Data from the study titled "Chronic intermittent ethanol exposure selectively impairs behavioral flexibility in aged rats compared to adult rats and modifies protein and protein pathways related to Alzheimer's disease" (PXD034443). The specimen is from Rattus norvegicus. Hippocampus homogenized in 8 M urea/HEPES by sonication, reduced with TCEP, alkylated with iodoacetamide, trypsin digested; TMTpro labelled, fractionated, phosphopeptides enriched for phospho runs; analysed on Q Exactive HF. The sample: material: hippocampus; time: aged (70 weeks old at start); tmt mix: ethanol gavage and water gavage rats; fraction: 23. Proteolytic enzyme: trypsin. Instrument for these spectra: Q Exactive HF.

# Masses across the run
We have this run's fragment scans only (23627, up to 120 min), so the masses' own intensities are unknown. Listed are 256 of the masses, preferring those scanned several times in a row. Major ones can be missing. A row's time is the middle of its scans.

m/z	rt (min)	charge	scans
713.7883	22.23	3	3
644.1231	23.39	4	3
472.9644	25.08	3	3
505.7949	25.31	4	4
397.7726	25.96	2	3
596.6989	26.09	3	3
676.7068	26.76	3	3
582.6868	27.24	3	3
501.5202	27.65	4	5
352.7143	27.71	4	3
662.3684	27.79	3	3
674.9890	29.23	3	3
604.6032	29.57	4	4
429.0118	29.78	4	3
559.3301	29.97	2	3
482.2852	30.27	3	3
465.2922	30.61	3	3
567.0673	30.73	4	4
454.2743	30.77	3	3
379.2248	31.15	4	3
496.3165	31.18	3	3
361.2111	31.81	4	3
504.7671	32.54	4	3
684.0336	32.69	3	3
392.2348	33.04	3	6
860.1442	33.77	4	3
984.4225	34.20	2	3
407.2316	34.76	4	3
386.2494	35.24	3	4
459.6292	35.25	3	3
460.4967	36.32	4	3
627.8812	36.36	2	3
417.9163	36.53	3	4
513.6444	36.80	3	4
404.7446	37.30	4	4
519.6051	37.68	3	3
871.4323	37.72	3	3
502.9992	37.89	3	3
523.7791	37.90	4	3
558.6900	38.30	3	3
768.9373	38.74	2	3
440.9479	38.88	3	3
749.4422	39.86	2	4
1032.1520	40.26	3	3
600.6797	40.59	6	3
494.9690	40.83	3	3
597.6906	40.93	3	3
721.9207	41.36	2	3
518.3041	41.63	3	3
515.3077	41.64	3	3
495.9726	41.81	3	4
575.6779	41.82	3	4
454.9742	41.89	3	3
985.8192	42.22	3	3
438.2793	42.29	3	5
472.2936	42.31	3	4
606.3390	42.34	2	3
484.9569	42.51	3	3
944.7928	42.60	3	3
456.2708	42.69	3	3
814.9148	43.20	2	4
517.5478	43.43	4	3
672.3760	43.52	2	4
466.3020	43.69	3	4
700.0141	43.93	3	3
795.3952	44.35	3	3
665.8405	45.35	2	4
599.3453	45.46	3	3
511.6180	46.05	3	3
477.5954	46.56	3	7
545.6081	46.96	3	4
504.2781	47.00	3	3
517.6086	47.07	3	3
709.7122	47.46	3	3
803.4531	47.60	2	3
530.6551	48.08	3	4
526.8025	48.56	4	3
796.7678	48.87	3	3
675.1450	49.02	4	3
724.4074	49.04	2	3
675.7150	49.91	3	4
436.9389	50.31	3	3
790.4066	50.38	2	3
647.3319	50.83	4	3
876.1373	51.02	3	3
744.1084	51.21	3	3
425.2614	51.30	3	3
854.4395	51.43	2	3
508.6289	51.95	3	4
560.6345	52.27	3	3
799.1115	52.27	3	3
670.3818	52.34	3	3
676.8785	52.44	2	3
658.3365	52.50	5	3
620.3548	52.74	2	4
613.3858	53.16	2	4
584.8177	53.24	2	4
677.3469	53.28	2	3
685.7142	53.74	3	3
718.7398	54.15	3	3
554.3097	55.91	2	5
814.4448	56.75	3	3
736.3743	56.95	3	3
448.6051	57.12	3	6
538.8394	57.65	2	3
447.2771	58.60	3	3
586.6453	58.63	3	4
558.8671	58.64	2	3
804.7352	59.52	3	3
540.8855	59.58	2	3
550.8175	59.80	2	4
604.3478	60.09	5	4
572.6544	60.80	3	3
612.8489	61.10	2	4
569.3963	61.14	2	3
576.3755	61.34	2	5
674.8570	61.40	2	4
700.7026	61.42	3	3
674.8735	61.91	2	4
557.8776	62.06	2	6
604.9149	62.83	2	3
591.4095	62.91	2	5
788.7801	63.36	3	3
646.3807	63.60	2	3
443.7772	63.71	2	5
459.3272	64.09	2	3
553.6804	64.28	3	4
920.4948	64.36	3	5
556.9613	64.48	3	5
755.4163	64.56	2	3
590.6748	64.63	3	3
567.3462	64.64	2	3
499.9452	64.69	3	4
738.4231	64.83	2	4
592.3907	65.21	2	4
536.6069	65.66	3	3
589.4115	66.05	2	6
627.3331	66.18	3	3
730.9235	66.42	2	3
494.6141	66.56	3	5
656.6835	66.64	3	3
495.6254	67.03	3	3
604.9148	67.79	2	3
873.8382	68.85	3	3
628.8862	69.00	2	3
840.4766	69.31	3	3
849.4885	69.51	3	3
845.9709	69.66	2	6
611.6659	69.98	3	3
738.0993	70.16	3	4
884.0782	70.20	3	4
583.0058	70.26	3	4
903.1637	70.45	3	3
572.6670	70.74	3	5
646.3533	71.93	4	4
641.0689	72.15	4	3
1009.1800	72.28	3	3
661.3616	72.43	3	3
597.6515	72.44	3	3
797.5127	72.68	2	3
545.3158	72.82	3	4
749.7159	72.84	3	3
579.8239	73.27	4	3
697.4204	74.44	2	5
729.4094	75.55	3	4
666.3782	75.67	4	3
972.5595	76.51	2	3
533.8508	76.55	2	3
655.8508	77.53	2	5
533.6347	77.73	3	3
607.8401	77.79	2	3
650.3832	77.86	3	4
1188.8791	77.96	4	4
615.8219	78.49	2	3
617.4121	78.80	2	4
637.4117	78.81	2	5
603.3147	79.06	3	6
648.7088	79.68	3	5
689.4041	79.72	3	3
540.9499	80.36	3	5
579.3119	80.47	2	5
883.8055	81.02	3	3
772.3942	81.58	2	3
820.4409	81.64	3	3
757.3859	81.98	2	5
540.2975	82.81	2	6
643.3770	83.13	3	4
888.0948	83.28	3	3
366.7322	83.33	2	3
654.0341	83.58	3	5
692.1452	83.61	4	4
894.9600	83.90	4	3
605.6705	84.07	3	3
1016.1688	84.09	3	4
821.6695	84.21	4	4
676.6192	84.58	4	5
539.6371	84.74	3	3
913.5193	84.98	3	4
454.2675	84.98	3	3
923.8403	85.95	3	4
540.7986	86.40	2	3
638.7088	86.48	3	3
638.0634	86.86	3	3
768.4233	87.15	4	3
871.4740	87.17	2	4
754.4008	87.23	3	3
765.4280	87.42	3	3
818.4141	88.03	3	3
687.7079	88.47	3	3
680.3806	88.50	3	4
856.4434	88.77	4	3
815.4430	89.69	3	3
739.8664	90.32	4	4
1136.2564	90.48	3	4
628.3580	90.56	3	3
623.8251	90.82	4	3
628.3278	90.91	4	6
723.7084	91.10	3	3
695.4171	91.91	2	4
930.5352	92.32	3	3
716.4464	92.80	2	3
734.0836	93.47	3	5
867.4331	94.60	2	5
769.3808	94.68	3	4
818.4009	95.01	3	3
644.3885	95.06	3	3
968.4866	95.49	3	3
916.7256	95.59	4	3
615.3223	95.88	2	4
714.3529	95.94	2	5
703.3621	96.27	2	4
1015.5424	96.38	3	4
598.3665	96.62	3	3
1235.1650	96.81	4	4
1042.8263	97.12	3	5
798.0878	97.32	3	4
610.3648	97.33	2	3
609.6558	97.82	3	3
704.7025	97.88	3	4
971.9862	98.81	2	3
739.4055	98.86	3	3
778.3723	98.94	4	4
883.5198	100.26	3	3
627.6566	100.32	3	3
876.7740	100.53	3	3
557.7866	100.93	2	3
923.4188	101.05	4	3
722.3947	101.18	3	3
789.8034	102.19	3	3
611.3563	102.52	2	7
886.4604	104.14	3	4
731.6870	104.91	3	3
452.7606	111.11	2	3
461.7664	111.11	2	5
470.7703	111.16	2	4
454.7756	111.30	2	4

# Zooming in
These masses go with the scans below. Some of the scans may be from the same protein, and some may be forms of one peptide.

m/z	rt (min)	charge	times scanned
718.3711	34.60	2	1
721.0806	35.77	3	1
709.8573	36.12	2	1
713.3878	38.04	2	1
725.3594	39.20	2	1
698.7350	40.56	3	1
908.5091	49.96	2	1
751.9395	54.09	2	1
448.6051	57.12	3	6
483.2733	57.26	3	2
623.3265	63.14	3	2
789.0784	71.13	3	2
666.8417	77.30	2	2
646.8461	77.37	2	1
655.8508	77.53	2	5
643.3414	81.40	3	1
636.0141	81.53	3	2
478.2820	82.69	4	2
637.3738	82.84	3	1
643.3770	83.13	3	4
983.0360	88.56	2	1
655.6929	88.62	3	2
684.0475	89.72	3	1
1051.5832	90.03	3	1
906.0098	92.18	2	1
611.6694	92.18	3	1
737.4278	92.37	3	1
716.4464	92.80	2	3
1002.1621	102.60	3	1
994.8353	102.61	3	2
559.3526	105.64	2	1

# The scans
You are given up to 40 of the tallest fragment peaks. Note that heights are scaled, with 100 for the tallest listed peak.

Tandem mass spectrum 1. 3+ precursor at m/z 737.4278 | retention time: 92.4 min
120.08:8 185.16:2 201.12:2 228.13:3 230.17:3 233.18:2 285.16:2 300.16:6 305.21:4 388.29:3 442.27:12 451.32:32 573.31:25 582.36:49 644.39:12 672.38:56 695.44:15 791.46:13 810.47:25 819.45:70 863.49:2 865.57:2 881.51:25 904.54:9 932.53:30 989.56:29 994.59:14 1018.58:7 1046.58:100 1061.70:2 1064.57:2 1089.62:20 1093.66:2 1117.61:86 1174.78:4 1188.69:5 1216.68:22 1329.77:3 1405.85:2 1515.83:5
Proposed sequence: [TMTpro]-HMVFLGGAVLADIMK[TMTpro]
Estimated confidence: confident, 99%
Annotated peaks:
120.08 → imm. F
228.13 → int LGG
285.16 → int GGAV
300.16 → int LAD
305.21 → cleaved tag
442.27 → b1
451.32 → y1
573.31 → b2
582.36 → y2
644.39 → a3
672.38 → b3
695.44 → y3
791.46 → a4
810.47 → y4
819.45 → b4
863.49 → y5-H2O
881.51 → y5
904.54 → a5
932.53 → b5
989.56 → b6
994.59 → y6
1018.58 → a7
1046.58 → b7
1089.62 → a8
1093.66 → y7
1117.61 → b8
1188.69 → a9
1216.68 → b9
1329.77 → b10
1515.83 → b12

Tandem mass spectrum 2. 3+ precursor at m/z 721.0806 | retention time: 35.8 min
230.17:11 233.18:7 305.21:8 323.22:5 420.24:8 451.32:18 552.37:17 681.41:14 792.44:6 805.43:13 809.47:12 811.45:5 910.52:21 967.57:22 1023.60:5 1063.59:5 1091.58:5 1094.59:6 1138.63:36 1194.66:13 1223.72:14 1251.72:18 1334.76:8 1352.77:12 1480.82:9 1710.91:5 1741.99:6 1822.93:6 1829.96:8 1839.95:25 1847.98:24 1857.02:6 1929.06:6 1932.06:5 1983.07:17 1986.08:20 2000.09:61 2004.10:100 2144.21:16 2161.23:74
Proposed sequence: [TMTpro]-DK[TMTpro]DGNITQETK[TMTpro]
Estimated confidence: confident, 99%
Annotated peaks:
305.21 → cleaved tag
420.24 → b1
451.32 → y1
552.37 → y2
681.41 → y3
792.44 → y4-NH3
805.43 → b9^2+
809.47 → y4
910.52 → y5
967.57 → b3
1023.60 → y6
1138.63 → b5
1194.66 → y8
1223.72 → a6
1251.72 → b6
1334.76 → b7-H2O
1352.77 → b7
1480.82 → b8
1710.91 → b10
1741.99 → y10
2161.23 → parent

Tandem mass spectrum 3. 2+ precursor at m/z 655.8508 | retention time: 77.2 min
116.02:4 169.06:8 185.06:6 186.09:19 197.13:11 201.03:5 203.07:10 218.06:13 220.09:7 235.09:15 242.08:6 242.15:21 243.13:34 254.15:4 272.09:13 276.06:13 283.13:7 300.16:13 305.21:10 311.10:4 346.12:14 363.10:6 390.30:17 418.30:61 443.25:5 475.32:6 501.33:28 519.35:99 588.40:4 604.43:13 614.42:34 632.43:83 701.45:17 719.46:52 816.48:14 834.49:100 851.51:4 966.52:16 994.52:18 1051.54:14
Proposed sequence: [TMTpro]-ITISDC[Carbamidomethyl]GQL
Estimated confidence: confident, 99%
Annotated peaks:
185.06 → int SD-H2O
186.09 → int GQ
203.07 → int SD
218.06 → int C[Carbamidomethyl]G
242.15 → y2-H2O
243.13 → y2-NH3
276.06 → int DC[Carbamidomethyl]
300.16 → y3-NH3
305.21 → cleaved tag
346.12 → int C[Carbamidomethyl]GQ
363.10 → int SDC[Carbamidomethyl]
390.30 → a1
418.30 → b1
501.33 → b2-H2O
519.35 → b2
604.43 → a3
614.42 → b3-H2O
632.43 → b3
701.45 → b4-H2O
719.46 → b4
816.48 → b5-H2O
834.49 → b5
966.52 → a6
994.52 → b6
1051.54 → b7

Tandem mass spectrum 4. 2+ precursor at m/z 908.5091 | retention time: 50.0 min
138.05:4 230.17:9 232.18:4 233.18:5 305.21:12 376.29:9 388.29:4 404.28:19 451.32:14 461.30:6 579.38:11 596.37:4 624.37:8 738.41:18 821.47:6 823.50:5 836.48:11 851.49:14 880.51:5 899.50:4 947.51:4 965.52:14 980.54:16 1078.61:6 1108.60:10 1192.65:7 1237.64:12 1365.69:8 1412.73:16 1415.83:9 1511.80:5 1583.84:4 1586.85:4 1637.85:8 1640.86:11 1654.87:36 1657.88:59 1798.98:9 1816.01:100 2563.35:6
Proposed sequence: [TMTpro]-VGYNIEQEQK[TMTpro]
Estimated confidence: confident, 99%
Annotated peaks:
305.21 → cleaved tag
376.29 → a1
404.28 → b1
451.32 → y1
461.30 → b2
579.38 → y2
596.37 → a3
624.37 → b3
738.41 → b4
823.50 → a5
836.48 → y4
851.49 → b5
899.50 → parent-H2O^2+
947.51 → y5-H2O
965.52 → y5
980.54 → b6
1078.61 → y6
1108.60 → b7
1192.65 → y7
1237.64 → b8
1365.69 → b9
1412.73 → y9
1816.01 → parent

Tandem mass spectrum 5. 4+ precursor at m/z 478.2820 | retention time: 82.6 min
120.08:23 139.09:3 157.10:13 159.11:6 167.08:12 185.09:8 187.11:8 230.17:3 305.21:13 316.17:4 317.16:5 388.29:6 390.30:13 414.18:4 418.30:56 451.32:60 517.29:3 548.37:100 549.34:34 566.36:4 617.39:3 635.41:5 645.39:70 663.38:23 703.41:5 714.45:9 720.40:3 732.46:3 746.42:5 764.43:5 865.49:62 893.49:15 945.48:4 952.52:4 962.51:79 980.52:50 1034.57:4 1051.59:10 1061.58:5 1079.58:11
Proposed sequence: [TMTpro]-IMNTFS[Dehydrated]VVPSPK[TMTpro]
Estimated confidence: likely, 75%
Other contenders: [TMTpro]-IMNT[Dehydrated]FSVVPSPK[TMTpro] (unlikely, 10%)
Too few site-determining ions to place the modification firmly.
Annotated peaks (top candidate):
120.08 → imm. F
157.10 → int PS-CO
167.08 → int PS-H2O
185.09 → int PS
305.21 → cleaved tag
316.17 → int FS[Dehydrated]V
390.30 → a1
418.30 → b1
451.32 → y1
548.37 → y2
549.34 → b2
617.39 → y3-H2O
635.41 → y3
663.38 → b3
714.45 → y4-H2O
732.46 → y4
746.42 → b4-H2O
764.43 → b4
893.49 → b5-H2O
952.52 → a6
962.51 → b6-H2O
980.52 → b6
1051.59 → a7
1061.58 → b7-H2O
1079.58 → b7

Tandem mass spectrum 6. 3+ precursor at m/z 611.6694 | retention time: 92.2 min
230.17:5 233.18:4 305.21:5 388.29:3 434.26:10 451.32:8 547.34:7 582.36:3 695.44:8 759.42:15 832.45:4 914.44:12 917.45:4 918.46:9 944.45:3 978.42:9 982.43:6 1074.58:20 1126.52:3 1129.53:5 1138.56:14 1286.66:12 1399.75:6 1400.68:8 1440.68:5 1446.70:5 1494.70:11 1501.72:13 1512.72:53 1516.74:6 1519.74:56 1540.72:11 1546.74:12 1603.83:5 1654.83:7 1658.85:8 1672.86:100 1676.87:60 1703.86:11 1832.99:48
Proposed sequence: [TMTpro]-ELPDLEDLMK[TMTpro] plus a sodium ion in place of a proton (+21.982 Da), site not determined
Estimated confidence: probable, 90%
Annotated peaks:
305.21 → cleaved tag
434.26 → b1
451.32 → y1
547.34 → b2
582.36 → y2
695.44 → y3
759.42 → b4
832.45 → y4
1074.58 → y6
1138.56 → b7
1286.66 → y8
1399.75 → y9
1832.99 → parent

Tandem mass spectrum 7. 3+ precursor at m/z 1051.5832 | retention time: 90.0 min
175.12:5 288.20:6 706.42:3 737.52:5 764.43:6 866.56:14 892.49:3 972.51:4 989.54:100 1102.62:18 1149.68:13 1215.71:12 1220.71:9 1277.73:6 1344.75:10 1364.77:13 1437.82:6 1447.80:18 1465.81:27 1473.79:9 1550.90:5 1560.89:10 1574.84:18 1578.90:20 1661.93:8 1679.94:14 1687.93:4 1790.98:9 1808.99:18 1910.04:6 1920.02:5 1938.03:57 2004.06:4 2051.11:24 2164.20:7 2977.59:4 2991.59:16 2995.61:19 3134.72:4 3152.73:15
Proposed sequence: [TMTpro]-K[TMTpro]EPGEAGSTITEELIPQYLAELR
Estimated confidence: confident, 99%
Annotated peaks:
175.12 → y1
288.20 → y2
737.52 → b1
764.43 → y6
866.56 → b2
892.49 → y7
972.51 → y8-NH3
989.54 → y8
1102.62 → y9
1149.68 → b5
1215.71 → y10
1220.71 → b6
1277.73 → b7
1344.75 → y11
1364.77 → b8
1437.82 → a9
1447.80 → b9-H2O
1465.81 → b9
1473.79 → y12
1550.90 → a10
1560.89 → b10-H2O
1574.84 → y13
1578.90 → b10
1661.93 → b11-H2O
1679.94 → b11
1687.93 → y14
1790.98 → b12-H2O
1808.99 → b12
1910.04 → a13
1920.02 → b13-H2O
1938.03 → b13
2004.06 → y18
2051.11 → b14
2164.20 → b15
3152.73 → parent

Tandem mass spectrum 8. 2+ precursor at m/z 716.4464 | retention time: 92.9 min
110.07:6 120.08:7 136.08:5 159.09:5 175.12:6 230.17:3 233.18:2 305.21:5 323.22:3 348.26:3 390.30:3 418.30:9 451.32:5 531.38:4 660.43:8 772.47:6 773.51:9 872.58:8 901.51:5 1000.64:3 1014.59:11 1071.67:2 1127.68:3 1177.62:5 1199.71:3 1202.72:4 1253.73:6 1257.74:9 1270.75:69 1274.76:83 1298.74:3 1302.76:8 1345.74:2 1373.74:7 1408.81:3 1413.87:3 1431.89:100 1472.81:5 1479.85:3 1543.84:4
Proposed sequence: [TMTpro]-LLEIVQAVSR
Estimated confidence: confident, 99%
Annotated peaks:
175.12 → y1
305.21 → cleaved tag
390.30 → a1
418.30 → b1
531.38 → b2
660.43 → b3
772.47 → y7
773.51 → b4
872.58 → b5
901.51 → y8
1000.64 → b6
1014.59 → y9
1071.67 → b7
1431.89 → parent

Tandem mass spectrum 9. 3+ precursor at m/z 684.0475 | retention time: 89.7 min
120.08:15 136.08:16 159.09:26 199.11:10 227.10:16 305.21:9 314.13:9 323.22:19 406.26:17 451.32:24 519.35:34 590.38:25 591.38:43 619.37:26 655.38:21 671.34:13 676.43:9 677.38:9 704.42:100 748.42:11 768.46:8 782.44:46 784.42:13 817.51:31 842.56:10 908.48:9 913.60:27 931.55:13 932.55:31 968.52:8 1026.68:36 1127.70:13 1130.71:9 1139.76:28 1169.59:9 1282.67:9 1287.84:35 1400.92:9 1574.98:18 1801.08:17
Proposed sequence: [TMTpro]-SLNYWSNLLGM[Oxidation]K[TMTpro]
Estimated confidence: confident, 99%
Annotated peaks:
136.08 → imm. Y
159.09 → imm. W
305.21 → cleaved tag
451.32 → y1
591.38 → a3
619.37 → b3
655.38 → y3
768.46 → y4
782.44 → b4
968.52 → b5
1169.59 → b7
1282.67 → b8

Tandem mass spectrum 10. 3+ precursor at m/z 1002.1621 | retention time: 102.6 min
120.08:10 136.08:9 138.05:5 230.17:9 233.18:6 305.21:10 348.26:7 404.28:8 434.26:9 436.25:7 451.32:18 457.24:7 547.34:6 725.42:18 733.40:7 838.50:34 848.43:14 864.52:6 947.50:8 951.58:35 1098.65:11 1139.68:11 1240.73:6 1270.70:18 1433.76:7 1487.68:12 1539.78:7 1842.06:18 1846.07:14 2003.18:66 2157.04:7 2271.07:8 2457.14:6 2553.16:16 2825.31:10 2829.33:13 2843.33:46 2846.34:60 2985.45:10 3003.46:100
Proposed sequence: [TMTpro]-ELADDVVGSVLDC[Carbamidomethyl]FSFQETDK[TMTpro] and a sodium ion in place of a proton (+21.982 Da), position not fixed by the fragments
Estimated confidence: possible, 40%
Annotated peaks:
120.08 → imm. F
305.21 → cleaved tag
434.26 → b1
451.32 → y1
547.34 → b2
733.40 → b4
848.43 → b5
947.50 → b6
1539.78 → b12
2157.04 → y16

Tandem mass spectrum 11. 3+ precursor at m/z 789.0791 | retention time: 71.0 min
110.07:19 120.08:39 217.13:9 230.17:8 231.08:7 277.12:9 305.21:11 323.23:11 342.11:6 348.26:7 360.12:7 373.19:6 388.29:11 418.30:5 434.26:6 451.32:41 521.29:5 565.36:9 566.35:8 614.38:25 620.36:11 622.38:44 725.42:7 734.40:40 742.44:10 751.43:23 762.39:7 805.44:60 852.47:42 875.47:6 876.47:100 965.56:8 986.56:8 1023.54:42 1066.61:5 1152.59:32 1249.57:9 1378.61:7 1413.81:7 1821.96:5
Proposed sequence: [TMTpro]-ESVNAAFEM[Oxidation]TLTEGNK[TMTpro]
Estimated confidence: confident, 99%
Annotated peaks:
120.08 → imm. F
277.12 → int FE
305.21 → cleaved tag
434.26 → b1
451.32 → y1
521.29 → b2
565.36 → y2
620.36 → b3
622.38 → y3
734.40 → b4
751.43 → y4
805.44 → b5
852.47 → y5
876.47 → b6
965.56 → y6
1023.54 → b7
1066.61 → y7
1152.59 → b8

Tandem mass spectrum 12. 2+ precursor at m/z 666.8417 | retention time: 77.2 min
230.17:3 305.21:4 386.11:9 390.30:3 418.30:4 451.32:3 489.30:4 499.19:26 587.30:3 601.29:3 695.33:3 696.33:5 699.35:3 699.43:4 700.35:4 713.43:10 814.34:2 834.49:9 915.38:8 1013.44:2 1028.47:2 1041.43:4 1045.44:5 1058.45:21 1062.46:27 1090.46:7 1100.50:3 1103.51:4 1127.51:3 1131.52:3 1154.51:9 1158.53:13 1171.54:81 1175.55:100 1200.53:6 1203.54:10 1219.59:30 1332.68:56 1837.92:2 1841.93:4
Proposed sequence: no reliable match

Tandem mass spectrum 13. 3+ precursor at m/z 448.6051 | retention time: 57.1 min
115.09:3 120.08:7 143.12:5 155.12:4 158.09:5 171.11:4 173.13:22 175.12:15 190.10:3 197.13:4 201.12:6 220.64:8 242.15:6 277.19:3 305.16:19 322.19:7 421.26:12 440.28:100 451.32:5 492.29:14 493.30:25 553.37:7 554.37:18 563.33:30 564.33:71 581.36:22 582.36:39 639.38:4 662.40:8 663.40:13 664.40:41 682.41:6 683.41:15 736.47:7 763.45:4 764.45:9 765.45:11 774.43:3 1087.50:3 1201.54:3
Proposed sequence: [TMTpro]-YLTVAAVFR
Estimated confidence: confident, 99%
Annotated peaks:
120.08 → imm. F
143.12 → int VA-CO
158.09 → y1-NH3
171.11 → int VA
173.13 → int TV-CO
175.12 → y1
201.12 → int TV
242.15 → int VAA
305.16 → y2-NH3
322.19 → y2
421.26 → y3
440.28 → a1
492.29 → y4
553.37 → a2
563.33 → y5
581.36 → b2
662.40 → y6
664.40 → b3-H2O
682.41 → b3
763.45 → y7

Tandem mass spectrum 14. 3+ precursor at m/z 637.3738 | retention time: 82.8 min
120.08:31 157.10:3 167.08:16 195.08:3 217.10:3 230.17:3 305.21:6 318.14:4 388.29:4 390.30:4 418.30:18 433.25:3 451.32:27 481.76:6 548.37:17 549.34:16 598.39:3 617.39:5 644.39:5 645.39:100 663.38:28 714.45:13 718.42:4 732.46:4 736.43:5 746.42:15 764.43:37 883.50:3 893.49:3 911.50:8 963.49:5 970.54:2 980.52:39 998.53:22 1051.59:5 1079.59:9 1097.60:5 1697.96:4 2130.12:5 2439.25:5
Proposed sequence: [TMTpro]-IMNTFSVVPS[Dehydrated]PK[TMTpro]
Estimated confidence: probable, 85%
Annotated peaks:
120.08 → imm. F
167.08 → int PS[Dehydrated]
305.21 → cleaved tag
390.30 → a1
418.30 → b1
451.32 → y1
548.37 → y2
549.34 → b2
617.39 → y3
663.38 → b3
714.45 → y4
736.43 → a4
746.42 → b4-H2O
764.43 → b4
883.50 → a5
893.49 → b5-H2O
911.50 → b5
970.54 → a6
980.52 → b6-H2O
998.53 → b6
1079.59 → b7-H2O
1097.60 → b7

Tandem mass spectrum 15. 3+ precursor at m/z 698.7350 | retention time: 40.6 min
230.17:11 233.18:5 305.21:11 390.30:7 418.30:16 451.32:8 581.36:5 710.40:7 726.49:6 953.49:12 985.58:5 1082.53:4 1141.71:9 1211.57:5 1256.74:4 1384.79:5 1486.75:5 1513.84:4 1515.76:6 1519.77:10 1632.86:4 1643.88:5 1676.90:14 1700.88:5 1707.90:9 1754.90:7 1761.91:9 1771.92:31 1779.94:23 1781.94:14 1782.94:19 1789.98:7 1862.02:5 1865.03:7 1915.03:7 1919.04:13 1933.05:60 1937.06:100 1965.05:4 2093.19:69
Proposed sequence: [TMTpro]-IYEQDEEK[TMTpro]K[TMTpro]
Estimated confidence: confident, 99%
Annotated peaks:
305.21 → cleaved tag
390.30 → a1
418.30 → b1
451.32 → y1
581.36 → b2
710.40 → b3
953.49 → b5
1082.53 → b6
1141.71 → y4
1211.57 → b7
1256.74 → y5
1384.79 → y6
1513.84 → y7
1643.88 → b8
1676.90 → y8

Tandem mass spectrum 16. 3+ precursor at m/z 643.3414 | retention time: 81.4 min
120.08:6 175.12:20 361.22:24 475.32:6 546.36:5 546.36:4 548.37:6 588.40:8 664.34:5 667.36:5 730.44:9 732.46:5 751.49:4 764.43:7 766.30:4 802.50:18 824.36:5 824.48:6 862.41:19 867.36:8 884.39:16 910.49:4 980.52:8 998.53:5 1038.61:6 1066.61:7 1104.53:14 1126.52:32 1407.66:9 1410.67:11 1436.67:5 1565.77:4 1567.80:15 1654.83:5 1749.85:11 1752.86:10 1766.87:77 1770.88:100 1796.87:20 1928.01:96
Proposed sequence: [TMTpro]-AVLVDLEPGTMDSVR plus a sodium ion in place of a proton (+21.982 Da), site not determined
Estimated confidence: probable, 90%
Annotated peaks:
175.12 → y1
361.22 → y3
475.32 → b2
588.40 → b3
802.50 → b5
862.41 → y8
1038.61 → a7
1066.61 → b7
1126.52 → y10
1436.67 → y13-NH3
1567.80 → b12
1654.83 → b13
1928.01 → parent

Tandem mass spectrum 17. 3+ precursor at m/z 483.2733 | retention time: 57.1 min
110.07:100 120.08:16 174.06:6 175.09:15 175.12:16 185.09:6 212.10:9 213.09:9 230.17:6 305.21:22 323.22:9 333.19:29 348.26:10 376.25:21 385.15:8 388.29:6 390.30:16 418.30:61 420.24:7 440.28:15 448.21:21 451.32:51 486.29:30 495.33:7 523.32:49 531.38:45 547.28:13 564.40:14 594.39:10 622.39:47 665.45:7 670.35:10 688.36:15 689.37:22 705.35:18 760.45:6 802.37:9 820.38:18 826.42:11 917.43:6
Proposed sequence: [TMTpro]-ILPDGTVDGTR
Estimated confidence: confident, 99%
Annotated peaks:
175.12 → y1
305.21 → cleaved tag
333.19 → y3
390.30 → a1
418.30 → b1
448.21 → y4
531.38 → b2
547.28 → y5
705.35 → y7
802.37 → y8-H2O
820.38 → y8
917.43 → y9

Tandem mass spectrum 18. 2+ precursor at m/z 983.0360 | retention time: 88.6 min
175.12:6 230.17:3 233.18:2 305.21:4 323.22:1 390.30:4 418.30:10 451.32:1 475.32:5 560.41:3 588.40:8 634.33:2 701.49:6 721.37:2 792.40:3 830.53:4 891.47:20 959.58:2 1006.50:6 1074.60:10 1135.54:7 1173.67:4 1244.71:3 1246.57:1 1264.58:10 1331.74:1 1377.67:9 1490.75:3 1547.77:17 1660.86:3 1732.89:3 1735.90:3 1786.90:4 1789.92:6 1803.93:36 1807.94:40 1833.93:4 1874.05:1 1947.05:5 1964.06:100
Proposed sequence: [TMTpro]-LGLIEEDVASSC[Carbamidomethyl]VLR
Estimated confidence: confident, 99%
Annotated peaks:
175.12 → y1
305.21 → cleaved tag
390.30 → a1
418.30 → b1
475.32 → b2
560.41 → a3
588.40 → b3
634.33 → y5
701.49 → b4
721.37 → y6
792.40 → y7
830.53 → b5
891.47 → y8
959.58 → b6
1006.50 → y9
1074.60 → b7
1135.54 → y10
1173.67 → b8
1244.71 → b9
1246.57 → y11-H2O
1264.58 → y11
1331.74 → b10
1377.67 → y12
1490.75 → y13
1547.77 → y14

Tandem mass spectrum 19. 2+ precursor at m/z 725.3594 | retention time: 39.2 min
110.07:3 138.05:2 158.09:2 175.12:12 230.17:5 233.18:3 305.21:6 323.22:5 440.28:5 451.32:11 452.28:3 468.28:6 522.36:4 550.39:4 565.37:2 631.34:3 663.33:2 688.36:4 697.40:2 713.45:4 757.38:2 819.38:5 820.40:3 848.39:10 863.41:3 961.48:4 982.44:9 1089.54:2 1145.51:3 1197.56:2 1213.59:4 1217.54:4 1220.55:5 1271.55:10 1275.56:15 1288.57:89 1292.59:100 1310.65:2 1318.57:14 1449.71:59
Proposed sequence: [TMTpro]-YYGC[Carbamidomethyl]IQGER
Estimated confidence: probable, 90%
Annotated peaks:
158.09 → y1-NH3
175.12 → y1
305.21 → cleaved tag
440.28 → a1
468.28 → b1
631.34 → b2
688.36 → b3
819.38 → y7
820.40 → a4
848.39 → b4
961.48 → b5
982.44 → y8
1089.54 → b6
1449.71 → parent

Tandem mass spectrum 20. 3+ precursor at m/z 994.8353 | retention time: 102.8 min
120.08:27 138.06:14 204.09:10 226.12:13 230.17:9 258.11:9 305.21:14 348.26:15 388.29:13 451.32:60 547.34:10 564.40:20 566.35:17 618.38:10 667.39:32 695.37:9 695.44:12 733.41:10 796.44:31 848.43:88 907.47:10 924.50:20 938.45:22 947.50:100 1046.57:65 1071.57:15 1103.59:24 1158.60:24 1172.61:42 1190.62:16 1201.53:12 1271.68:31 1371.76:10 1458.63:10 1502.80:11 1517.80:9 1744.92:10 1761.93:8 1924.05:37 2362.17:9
Proposed sequence: [TMTpro]-ELADDVVGSVLDC[Carbamidomethyl]FSFQETDK[TMTpro]
Estimated confidence: confident, 99%
Annotated peaks:
120.08 → imm. F
258.11 → int QE
305.21 → cleaved tag
451.32 → y1
547.34 → b2
566.35 → y2
618.38 → b3
667.39 → y3
733.41 → b4
796.44 → y4
848.43 → b5
907.47 → y5-NH3
924.50 → y5
947.50 → b6
1046.57 → b7
1071.57 → y6
1103.59 → b8
1158.60 → y7
1172.61 → b9-H2O
1190.62 → b9
1271.68 → b10-H2O
1517.80 → b12

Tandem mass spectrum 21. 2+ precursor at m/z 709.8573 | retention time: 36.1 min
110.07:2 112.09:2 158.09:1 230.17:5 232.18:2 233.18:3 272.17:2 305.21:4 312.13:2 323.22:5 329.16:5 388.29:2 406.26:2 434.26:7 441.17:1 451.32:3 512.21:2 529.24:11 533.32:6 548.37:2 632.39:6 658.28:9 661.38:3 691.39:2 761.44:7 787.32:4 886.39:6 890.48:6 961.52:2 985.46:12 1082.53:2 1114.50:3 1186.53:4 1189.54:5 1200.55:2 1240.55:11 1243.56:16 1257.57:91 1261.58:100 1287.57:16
Proposed sequence: [TMTpro]-EVVEEAEN[Ammonia-loss]GR
Estimated confidence: likely, 70%
Annotated peaks:
112.09 → imm. R-NH3
158.09 → y1-NH3
305.21 → cleaved tag
312.13 → y3-NH3
329.16 → y3
406.26 → a1
434.26 → b1
441.17 → y4-NH3
512.21 → y5-NH3
529.24 → y5
533.32 → b2
632.39 → b3
658.28 → y6
761.44 → b4
787.32 → y7
886.39 → y8
890.48 → b5
961.52 → b6
985.46 → y9

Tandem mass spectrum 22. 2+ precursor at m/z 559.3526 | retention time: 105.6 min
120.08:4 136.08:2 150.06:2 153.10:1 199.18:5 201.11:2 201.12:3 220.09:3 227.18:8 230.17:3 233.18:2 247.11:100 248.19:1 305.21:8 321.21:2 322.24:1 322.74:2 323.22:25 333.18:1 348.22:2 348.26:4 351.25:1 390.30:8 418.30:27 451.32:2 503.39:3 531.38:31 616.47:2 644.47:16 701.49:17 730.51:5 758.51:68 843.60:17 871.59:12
Proposed sequence: [TMTpro]-LLLGGLPM
Estimated confidence: confident, 99%
Annotated peaks:
150.06 → y1
199.18 → int LL-CO
227.18 → int LL
247.11 → y2
305.21 → cleaved tag
390.30 → a1
418.30 → b1
503.39 → a2
531.38 → b2
616.47 → a3
644.47 → b3
701.49 → b4
730.51 → a5
758.51 → b5
843.60 → a6
871.59 → b6

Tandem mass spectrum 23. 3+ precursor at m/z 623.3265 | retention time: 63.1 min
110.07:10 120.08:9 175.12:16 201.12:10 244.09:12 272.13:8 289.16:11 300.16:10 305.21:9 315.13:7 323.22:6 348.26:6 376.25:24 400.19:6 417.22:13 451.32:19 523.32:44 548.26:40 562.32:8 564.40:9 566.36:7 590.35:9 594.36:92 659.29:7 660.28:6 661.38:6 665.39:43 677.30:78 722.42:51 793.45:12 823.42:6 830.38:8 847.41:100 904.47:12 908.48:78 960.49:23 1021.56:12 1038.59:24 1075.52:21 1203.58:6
Proposed sequence: [TMTpro]-AFAAGADIK[Acetyl]EMQNR
Estimated confidence: probable, 90%
Annotated peaks:
120.08 → imm. F
175.12 → y1
244.09 → int GAD
272.13 → y2-NH3
289.16 → y2
300.16 → int K[Acetyl]E
305.21 → cleaved tag
315.13 → int AGAD
348.26 → a1
376.25 → b1
400.19 → y3-NH3
417.22 → y3
523.32 → b2
548.26 → y4
566.36 → a3
594.36 → b3
659.29 → y5-H2O
660.28 → y5-NH3
665.39 → b4
677.30 → y5
722.42 → b5
793.45 → b6
830.38 → y6-NH3
847.41 → y6
908.48 → b7
960.49 → y7
1021.56 → b8
1075.52 → y8
1203.58 → y10

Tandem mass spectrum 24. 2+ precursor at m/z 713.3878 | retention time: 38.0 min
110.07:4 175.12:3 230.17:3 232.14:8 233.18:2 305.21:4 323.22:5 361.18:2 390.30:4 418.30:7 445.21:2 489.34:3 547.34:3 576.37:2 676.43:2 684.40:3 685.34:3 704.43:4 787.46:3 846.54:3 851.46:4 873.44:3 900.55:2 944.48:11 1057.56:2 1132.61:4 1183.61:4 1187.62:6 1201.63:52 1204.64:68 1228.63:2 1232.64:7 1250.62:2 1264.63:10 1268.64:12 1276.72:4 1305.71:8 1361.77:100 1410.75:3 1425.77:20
Proposed sequence: [TMTpro]-IASQM[Oxidation]ITEGR
Estimated confidence: probable, 90%
Annotated peaks:
175.12 → y1
232.14 → y2
305.21 → cleaved tag
361.18 → y3
390.30 → a1
418.30 → b1
445.21 → y4-NH3
489.34 → b2
576.37 → b3
676.43 → a4
704.43 → b4
787.46 → b5-CH4SO
851.46 → b5
873.44 → y8-CH4SO
900.55 → b6-CH4SO
944.48 → y9-CH4SO
1425.77 → parent

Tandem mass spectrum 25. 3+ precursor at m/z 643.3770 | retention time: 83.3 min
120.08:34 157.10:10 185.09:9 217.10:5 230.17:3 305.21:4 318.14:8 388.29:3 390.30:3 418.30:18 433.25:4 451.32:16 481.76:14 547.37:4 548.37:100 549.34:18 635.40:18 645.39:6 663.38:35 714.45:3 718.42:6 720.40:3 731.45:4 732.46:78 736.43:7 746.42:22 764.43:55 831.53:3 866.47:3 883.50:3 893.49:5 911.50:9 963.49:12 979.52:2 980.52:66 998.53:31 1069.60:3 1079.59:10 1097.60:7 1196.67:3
Compared with scan 14, this peptide measures about 18.01 Da heavier. The peaks in common include scan 14's b2, b3, b4, b5, b6, b7, y1 and y2. Shifted by that mass: that scan's y3 to 635.40, y4 to 732.46.
Proposed sequence: [TMTpro]-IMNTFSVVPSPK[TMTpro]
Estimated confidence: confident, 99%
Annotated peaks:
120.08 → imm. F
157.10 → int PS-CO
185.09 → int PS
305.21 → cleaved tag
390.30 → a1
418.30 → b1
451.32 → y1
548.37 → y2
549.34 → b2
635.40 → y3
663.38 → b3
714.45 → y4-H2O
732.46 → y4
736.43 → a4
746.42 → b4-H2O
764.43 → b4
831.53 → y5
883.50 → a5
893.49 → b5-H2O
911.50 → b5
980.52 → b6-H2O
998.53 → b6
1069.60 → a7
1079.59 → b7-H2O
1097.60 → b7
1196.67 → b8

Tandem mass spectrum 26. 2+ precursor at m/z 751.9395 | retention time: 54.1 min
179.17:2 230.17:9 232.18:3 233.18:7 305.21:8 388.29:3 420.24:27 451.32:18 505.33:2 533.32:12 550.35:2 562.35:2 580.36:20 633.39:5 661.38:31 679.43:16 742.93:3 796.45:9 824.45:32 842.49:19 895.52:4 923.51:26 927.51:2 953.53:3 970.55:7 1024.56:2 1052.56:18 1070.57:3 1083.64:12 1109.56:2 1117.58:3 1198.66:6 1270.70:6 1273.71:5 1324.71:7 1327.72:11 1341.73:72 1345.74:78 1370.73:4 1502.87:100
Proposed sequence: [TMTpro]-DLQYVEK[TMTpro]
Estimated confidence: confident, 99%
Annotated peaks:
305.21 → cleaved tag
420.24 → b1
451.32 → y1
505.33 → a2
533.32 → b2
562.35 → y2-H2O
580.36 → y2
633.39 → a3
661.38 → b3
679.43 → y3
742.93 → parent-H2O^2+
796.45 → a4
824.45 → b4
842.49 → y4
895.52 → a5
923.51 → b5
953.53 → y5-NH3
970.55 → y5
1024.56 → a6
1052.56 → b6
1083.64 → y6
1502.87 → parent

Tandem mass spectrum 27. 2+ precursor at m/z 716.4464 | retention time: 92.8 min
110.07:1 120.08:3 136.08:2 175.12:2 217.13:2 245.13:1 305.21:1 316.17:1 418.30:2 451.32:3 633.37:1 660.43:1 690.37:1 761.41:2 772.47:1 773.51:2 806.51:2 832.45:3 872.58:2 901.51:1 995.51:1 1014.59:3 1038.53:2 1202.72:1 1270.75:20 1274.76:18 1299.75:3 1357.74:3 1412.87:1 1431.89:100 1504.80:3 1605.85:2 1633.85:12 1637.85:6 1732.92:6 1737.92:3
Same precursor as scan 8 and at about the same time. Recurring here: scan 8's b1, b3, b4, b5, y1, y7, y8 and y9.
Proposed sequence: [TMTpro]-LLEIVQAVSR
Estimated confidence: probable, 90%
Annotated peaks:
175.12 → y1
305.21 → cleaved tag
418.30 → b1
660.43 → b3
772.47 → y7
773.51 → b4
872.58 → b5
901.51 → y8
1014.59 → y9
1431.89 → parent

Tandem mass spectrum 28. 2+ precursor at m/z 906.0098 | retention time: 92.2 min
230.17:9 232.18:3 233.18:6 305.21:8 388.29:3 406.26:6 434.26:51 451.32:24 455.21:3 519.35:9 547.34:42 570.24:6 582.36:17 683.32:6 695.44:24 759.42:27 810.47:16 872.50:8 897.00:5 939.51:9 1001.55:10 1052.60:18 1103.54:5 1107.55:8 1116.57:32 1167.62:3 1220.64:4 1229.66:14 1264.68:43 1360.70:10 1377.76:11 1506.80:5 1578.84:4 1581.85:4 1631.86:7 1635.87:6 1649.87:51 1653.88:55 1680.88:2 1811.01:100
Against scan 6, this peptide measures about 21.98 Da lighter. The peaks in common include scan 6's b1, b2, b4, y1, y2 and y3. Shifted by that mass: scan 6's b7 to 1116.57, y4 to 810.47, y6 to 1052.60, y8 to 1264.68, y9 to 1377.76.
Proposed sequence: [TMTpro]-ELPDLEDLMK[TMTpro]
Estimated confidence: confident, 99%
Annotated peaks:
305.21 → cleaved tag
406.26 → a1
434.26 → b1
451.32 → y1
455.21 → int PDLE
519.35 → a2
547.34 → b2
570.24 → int PDLED
582.36 → y2
683.32 → int PDLEDL
695.44 → y3
759.42 → b4
810.47 → y4
872.50 → b5
897.00 → parent-H2O^2+
939.51 → y5
1001.55 → b6
1052.60 → y6
1116.57 → b7
1167.62 → y7
1229.66 → b8
1264.68 → y8
1360.70 → b9
1377.76 → y9
1811.01 → parent

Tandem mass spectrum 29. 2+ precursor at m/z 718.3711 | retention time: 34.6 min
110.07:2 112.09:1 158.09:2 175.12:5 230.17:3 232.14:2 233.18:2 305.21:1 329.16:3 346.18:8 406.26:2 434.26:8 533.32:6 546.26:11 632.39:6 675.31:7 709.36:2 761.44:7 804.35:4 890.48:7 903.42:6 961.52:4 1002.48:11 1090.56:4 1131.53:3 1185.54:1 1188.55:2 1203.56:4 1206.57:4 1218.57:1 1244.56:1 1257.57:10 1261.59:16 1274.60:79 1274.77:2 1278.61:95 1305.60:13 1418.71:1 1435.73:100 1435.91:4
Proposed sequence: [TMTpro]-EVVEEAENGR
Estimated confidence: confident, 99%
Annotated peaks:
112.09 → imm. R-NH3
158.09 → y1-NH3
175.12 → y1
232.14 → y2
305.21 → cleaved tag
329.16 → y3-NH3
346.18 → y3
406.26 → a1
434.26 → b1
533.32 → b2
546.26 → y5
632.39 → b3
675.31 → y6
709.36 → parent-H2O^2+
761.44 → b4
804.35 → y7
890.48 → b5
903.42 → y8
961.52 → b6
1002.48 → y9
1090.56 → b7
1435.73 → parent

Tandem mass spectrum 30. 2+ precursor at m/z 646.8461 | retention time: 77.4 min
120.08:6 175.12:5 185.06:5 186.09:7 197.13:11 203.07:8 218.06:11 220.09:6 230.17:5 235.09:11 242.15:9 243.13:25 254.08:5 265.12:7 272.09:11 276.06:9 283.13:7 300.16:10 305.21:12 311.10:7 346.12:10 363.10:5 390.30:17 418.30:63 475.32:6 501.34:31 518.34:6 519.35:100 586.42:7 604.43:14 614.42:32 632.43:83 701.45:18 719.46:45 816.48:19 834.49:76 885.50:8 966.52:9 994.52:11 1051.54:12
Proposed sequence: unidentified

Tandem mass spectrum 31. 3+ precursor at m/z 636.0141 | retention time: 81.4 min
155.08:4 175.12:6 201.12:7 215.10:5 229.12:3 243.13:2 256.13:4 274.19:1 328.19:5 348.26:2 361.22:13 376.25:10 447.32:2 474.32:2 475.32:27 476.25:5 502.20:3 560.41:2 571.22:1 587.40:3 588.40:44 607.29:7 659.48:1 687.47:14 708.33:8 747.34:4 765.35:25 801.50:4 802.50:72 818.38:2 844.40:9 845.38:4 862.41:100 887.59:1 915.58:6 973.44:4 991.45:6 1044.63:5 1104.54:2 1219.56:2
Relative to scan 16, this peptide measures about 21.98 Da lighter. Recurring here: that scan's b2, b3, b5, y1, y3 and y8. Moved by the same mass: that scan's b7 to 1044.63, y10 to 1104.54.
Proposed sequence: [TMTpro]-AVLVDLEPGTMDSVR
Estimated confidence: confident, 99%
Annotated peaks:
155.08 → int PG
175.12 → y1
201.12 → int DL-CO
215.10 → int VD
229.12 → int DL
243.13 → int LE
256.13 → int PGT
274.19 → y2
328.19 → int LVD
348.26 → a1
361.22 → y3
376.25 → b1
447.32 → a2
475.32 → b2
476.25 → y4
502.20 → int PGTMD
560.41 → a3
588.40 → b3
607.29 → y5
659.48 → a4
687.47 → b4
708.33 → y6
747.34 → y7-H2O
765.35 → y7
802.50 → b5
844.40 → y8-H2O
845.38 → y8-NH3
862.41 → y8
887.59 → a6
915.58 → b6
973.44 → y9-H2O
991.45 → y9
1044.63 → b7
1104.54 → y10
1219.56 → y11

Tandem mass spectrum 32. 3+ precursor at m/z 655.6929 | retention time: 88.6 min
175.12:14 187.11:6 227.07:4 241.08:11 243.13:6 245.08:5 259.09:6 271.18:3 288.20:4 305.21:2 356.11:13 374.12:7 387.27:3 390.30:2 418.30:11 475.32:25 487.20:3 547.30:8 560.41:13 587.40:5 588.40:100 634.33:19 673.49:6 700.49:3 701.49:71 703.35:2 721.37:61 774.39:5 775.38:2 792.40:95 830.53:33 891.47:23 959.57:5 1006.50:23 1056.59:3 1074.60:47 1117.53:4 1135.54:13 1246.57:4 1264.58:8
The same neutral mass as scan 18, at another charge and at about the same time. Shared peaks include scan 18's y1, y5, y6, y7, y8, y9, y10 and y11.
Proposed sequence: [TMTpro]-LGLIEEDVASSC[Carbamidomethyl]VLR
Estimated confidence: confident, 99%
Annotated peaks:
175.12 → y1
227.07 → int ED-H2O
241.08 → int EE-H2O
243.13 → int IE
245.08 → int ED
259.09 → int EE
271.18 → y2-NH3
288.20 → y2
305.21 → cleaved tag
356.11 → int EED-H2O
374.12 → int EED
387.27 → y3
390.30 → a1
418.30 → b1
475.32 → b2
487.20 → int IEED
547.30 → y4
560.41 → a3
588.40 → b3
634.33 → y5
673.49 → a4
701.49 → b4
703.35 → y6-H2O
721.37 → y6
774.39 → y14^2+
775.38 → y7-NH3
792.40 → y7
830.53 → b5
891.47 → y8
959.57 → b6
1006.50 → y9
1056.59 → b7-H2O
1074.60 → b7
1117.53 → y10-H2O
1135.54 → y10
1246.57 → y11-H2O
1264.58 → y11

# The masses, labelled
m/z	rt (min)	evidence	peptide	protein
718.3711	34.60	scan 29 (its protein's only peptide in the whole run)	[TMTpro]-EVVEEAENGR	Ptma (rests on one peptide)
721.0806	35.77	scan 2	[TMTpro]-DK[TMTpro]DGNITQETK[TMTpro]	Nipbl
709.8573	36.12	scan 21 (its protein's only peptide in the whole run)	[TMTpro]-EVVEEAEN[Ammonia-loss]GR (uncertain)	Ptma, if the peptide is right (rests on one peptide)
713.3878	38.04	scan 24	[TMTpro]-IASQM[Oxidation]ITEGR	Cops4
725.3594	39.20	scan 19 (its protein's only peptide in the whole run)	[TMTpro]-YYGC[Carbamidomethyl]IQGER	Krt222 (rests on one peptide)
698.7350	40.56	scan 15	[TMTpro]-IYEQDEEK[TMTpro]K[TMTpro]	Glod4
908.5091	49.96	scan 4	[TMTpro]-VGYNIEQEQK[TMTpro]	Actr2
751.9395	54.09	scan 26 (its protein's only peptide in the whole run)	[TMTpro]-DLQYVEK[TMTpro]	Olfm1 (rests on one peptide)
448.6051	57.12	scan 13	[TMTpro]-YLTVAAVFR	Tubb4b (or a close relative)
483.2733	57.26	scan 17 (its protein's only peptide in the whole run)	[TMTpro]-ILPDGTVDGTR	Fgf1 (rests on one peptide)
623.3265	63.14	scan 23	[TMTpro]-AFAAGADIK[Acetyl]EMQNR	Echs1
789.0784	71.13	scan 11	[TMTpro]-ESVNAAFEM[Oxidation]TLTEGNK[TMTpro]	Echs1
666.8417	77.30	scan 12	unassigned	-
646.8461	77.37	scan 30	unassigned	-
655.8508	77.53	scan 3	[TMTpro]-ITISDC[Carbamidomethyl]GQL	Ppia
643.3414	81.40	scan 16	[TMTpro]-AVLVDLEPGTMDSVR with a sodium ion in place of a proton (+21.982 Da) (unlocalised)	Tubb4b
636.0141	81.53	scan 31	[TMTpro]-AVLVDLEPGTMDSVR	Tubb4b
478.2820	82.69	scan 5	[TMTpro]-IMNTFS[Dehydrated]VVPSPK[TMTpro] (site uncertain)	Tubb4b (or a close relative)
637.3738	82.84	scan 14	[TMTpro]-IMNTFSVVPS[Dehydrated]PK[TMTpro]	Tubb4b (or a close relative)
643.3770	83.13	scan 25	[TMTpro]-IMNTFSVVPSPK[TMTpro]	Tubb4b (or a close relative)
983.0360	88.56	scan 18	[TMTpro]-LGLIEEDVASSC[Carbamidomethyl]VLR	Srrm2
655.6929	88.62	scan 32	[TMTpro]-LGLIEEDVASSC[Carbamidomethyl]VLR	Srrm2
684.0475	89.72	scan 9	[TMTpro]-SLNYWSNLLGM[Oxidation]K[TMTpro]	Glod4
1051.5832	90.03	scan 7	[TMTpro]-K[TMTpro]EPGEAGSTITEELIPQYLAELR	Tubulin-specific chaperone D (A6HLP7)
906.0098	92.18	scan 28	[TMTpro]-ELPDLEDLMK[TMTpro]	Glod4
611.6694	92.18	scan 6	[TMTpro]-ELPDLEDLMK[TMTpro] + a sodium ion in place of a proton (+21.982 Da) (site open)	Glod4
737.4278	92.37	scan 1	[TMTpro]-HMVFLGGAVLADIMK[TMTpro]	Actr2
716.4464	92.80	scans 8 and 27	[TMTpro]-LLEIVQAVSR	Lama5
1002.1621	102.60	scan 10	[TMTpro]-ELADDVVGSVLDC[Carbamidomethyl]FSFQETDK[TMTpro], carrying a sodium ion in place of a proton (+21.982 Da) at an undetermined site (only a guess)	Tubulin-specific chaperone D (A6HLP7), if the peptide is right
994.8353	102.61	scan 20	[TMTpro]-ELADDVVGSVLDC[Carbamidomethyl]FSFQETDK[TMTpro]	Tubulin-specific chaperone D (A6HLP7)
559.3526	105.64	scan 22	[TMTpro]-LLLGGLPM	Lama5

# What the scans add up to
- Scans 1 and 4: 2 peptides of Actin-related protein 2 (Actr2, Q5M7U6). These scans cover residues 223-232 and 352-366 of its 394 residues.
- Scans 5, 13, 14, 16, 25 and 31: 3 peptides of Tubulin beta-4B chain (Tubb4b, Q6P9T8). These scans cover residues 63-77, 163-174 and 310-318 of its 445 residues. 2 of the peptides could also come from a close relative.
- Scans 6, 9, 15 and 28: 3 peptides of Glyoxalase domain-containing protein 4 (Glod4, Q5I0D1). These scans cover residues 151-171 and 210-219 of its 298 residues.
- Scans 7 and 20: 2 peptides of Tubulin-specific chaperone D (rCG_35584, A6HLP7). These scans cover residues 396-416 and 720-742 of its 1172 residues. Scan 10 may belong here too.
- Scans 8, 22 and 27: 2 peptides of Laminin subunit alpha-5 (Lama5, F1MAN8). These scans cover residues 2279-2288 and 3244-3251 of its 3713 residues.
- Scans 11 and 23: 2 peptides of Enoyl-CoA hydratase, mitochondrial (Echs1, P14604). These scans cover residues 93-106 and 242-257 of its 290 residues.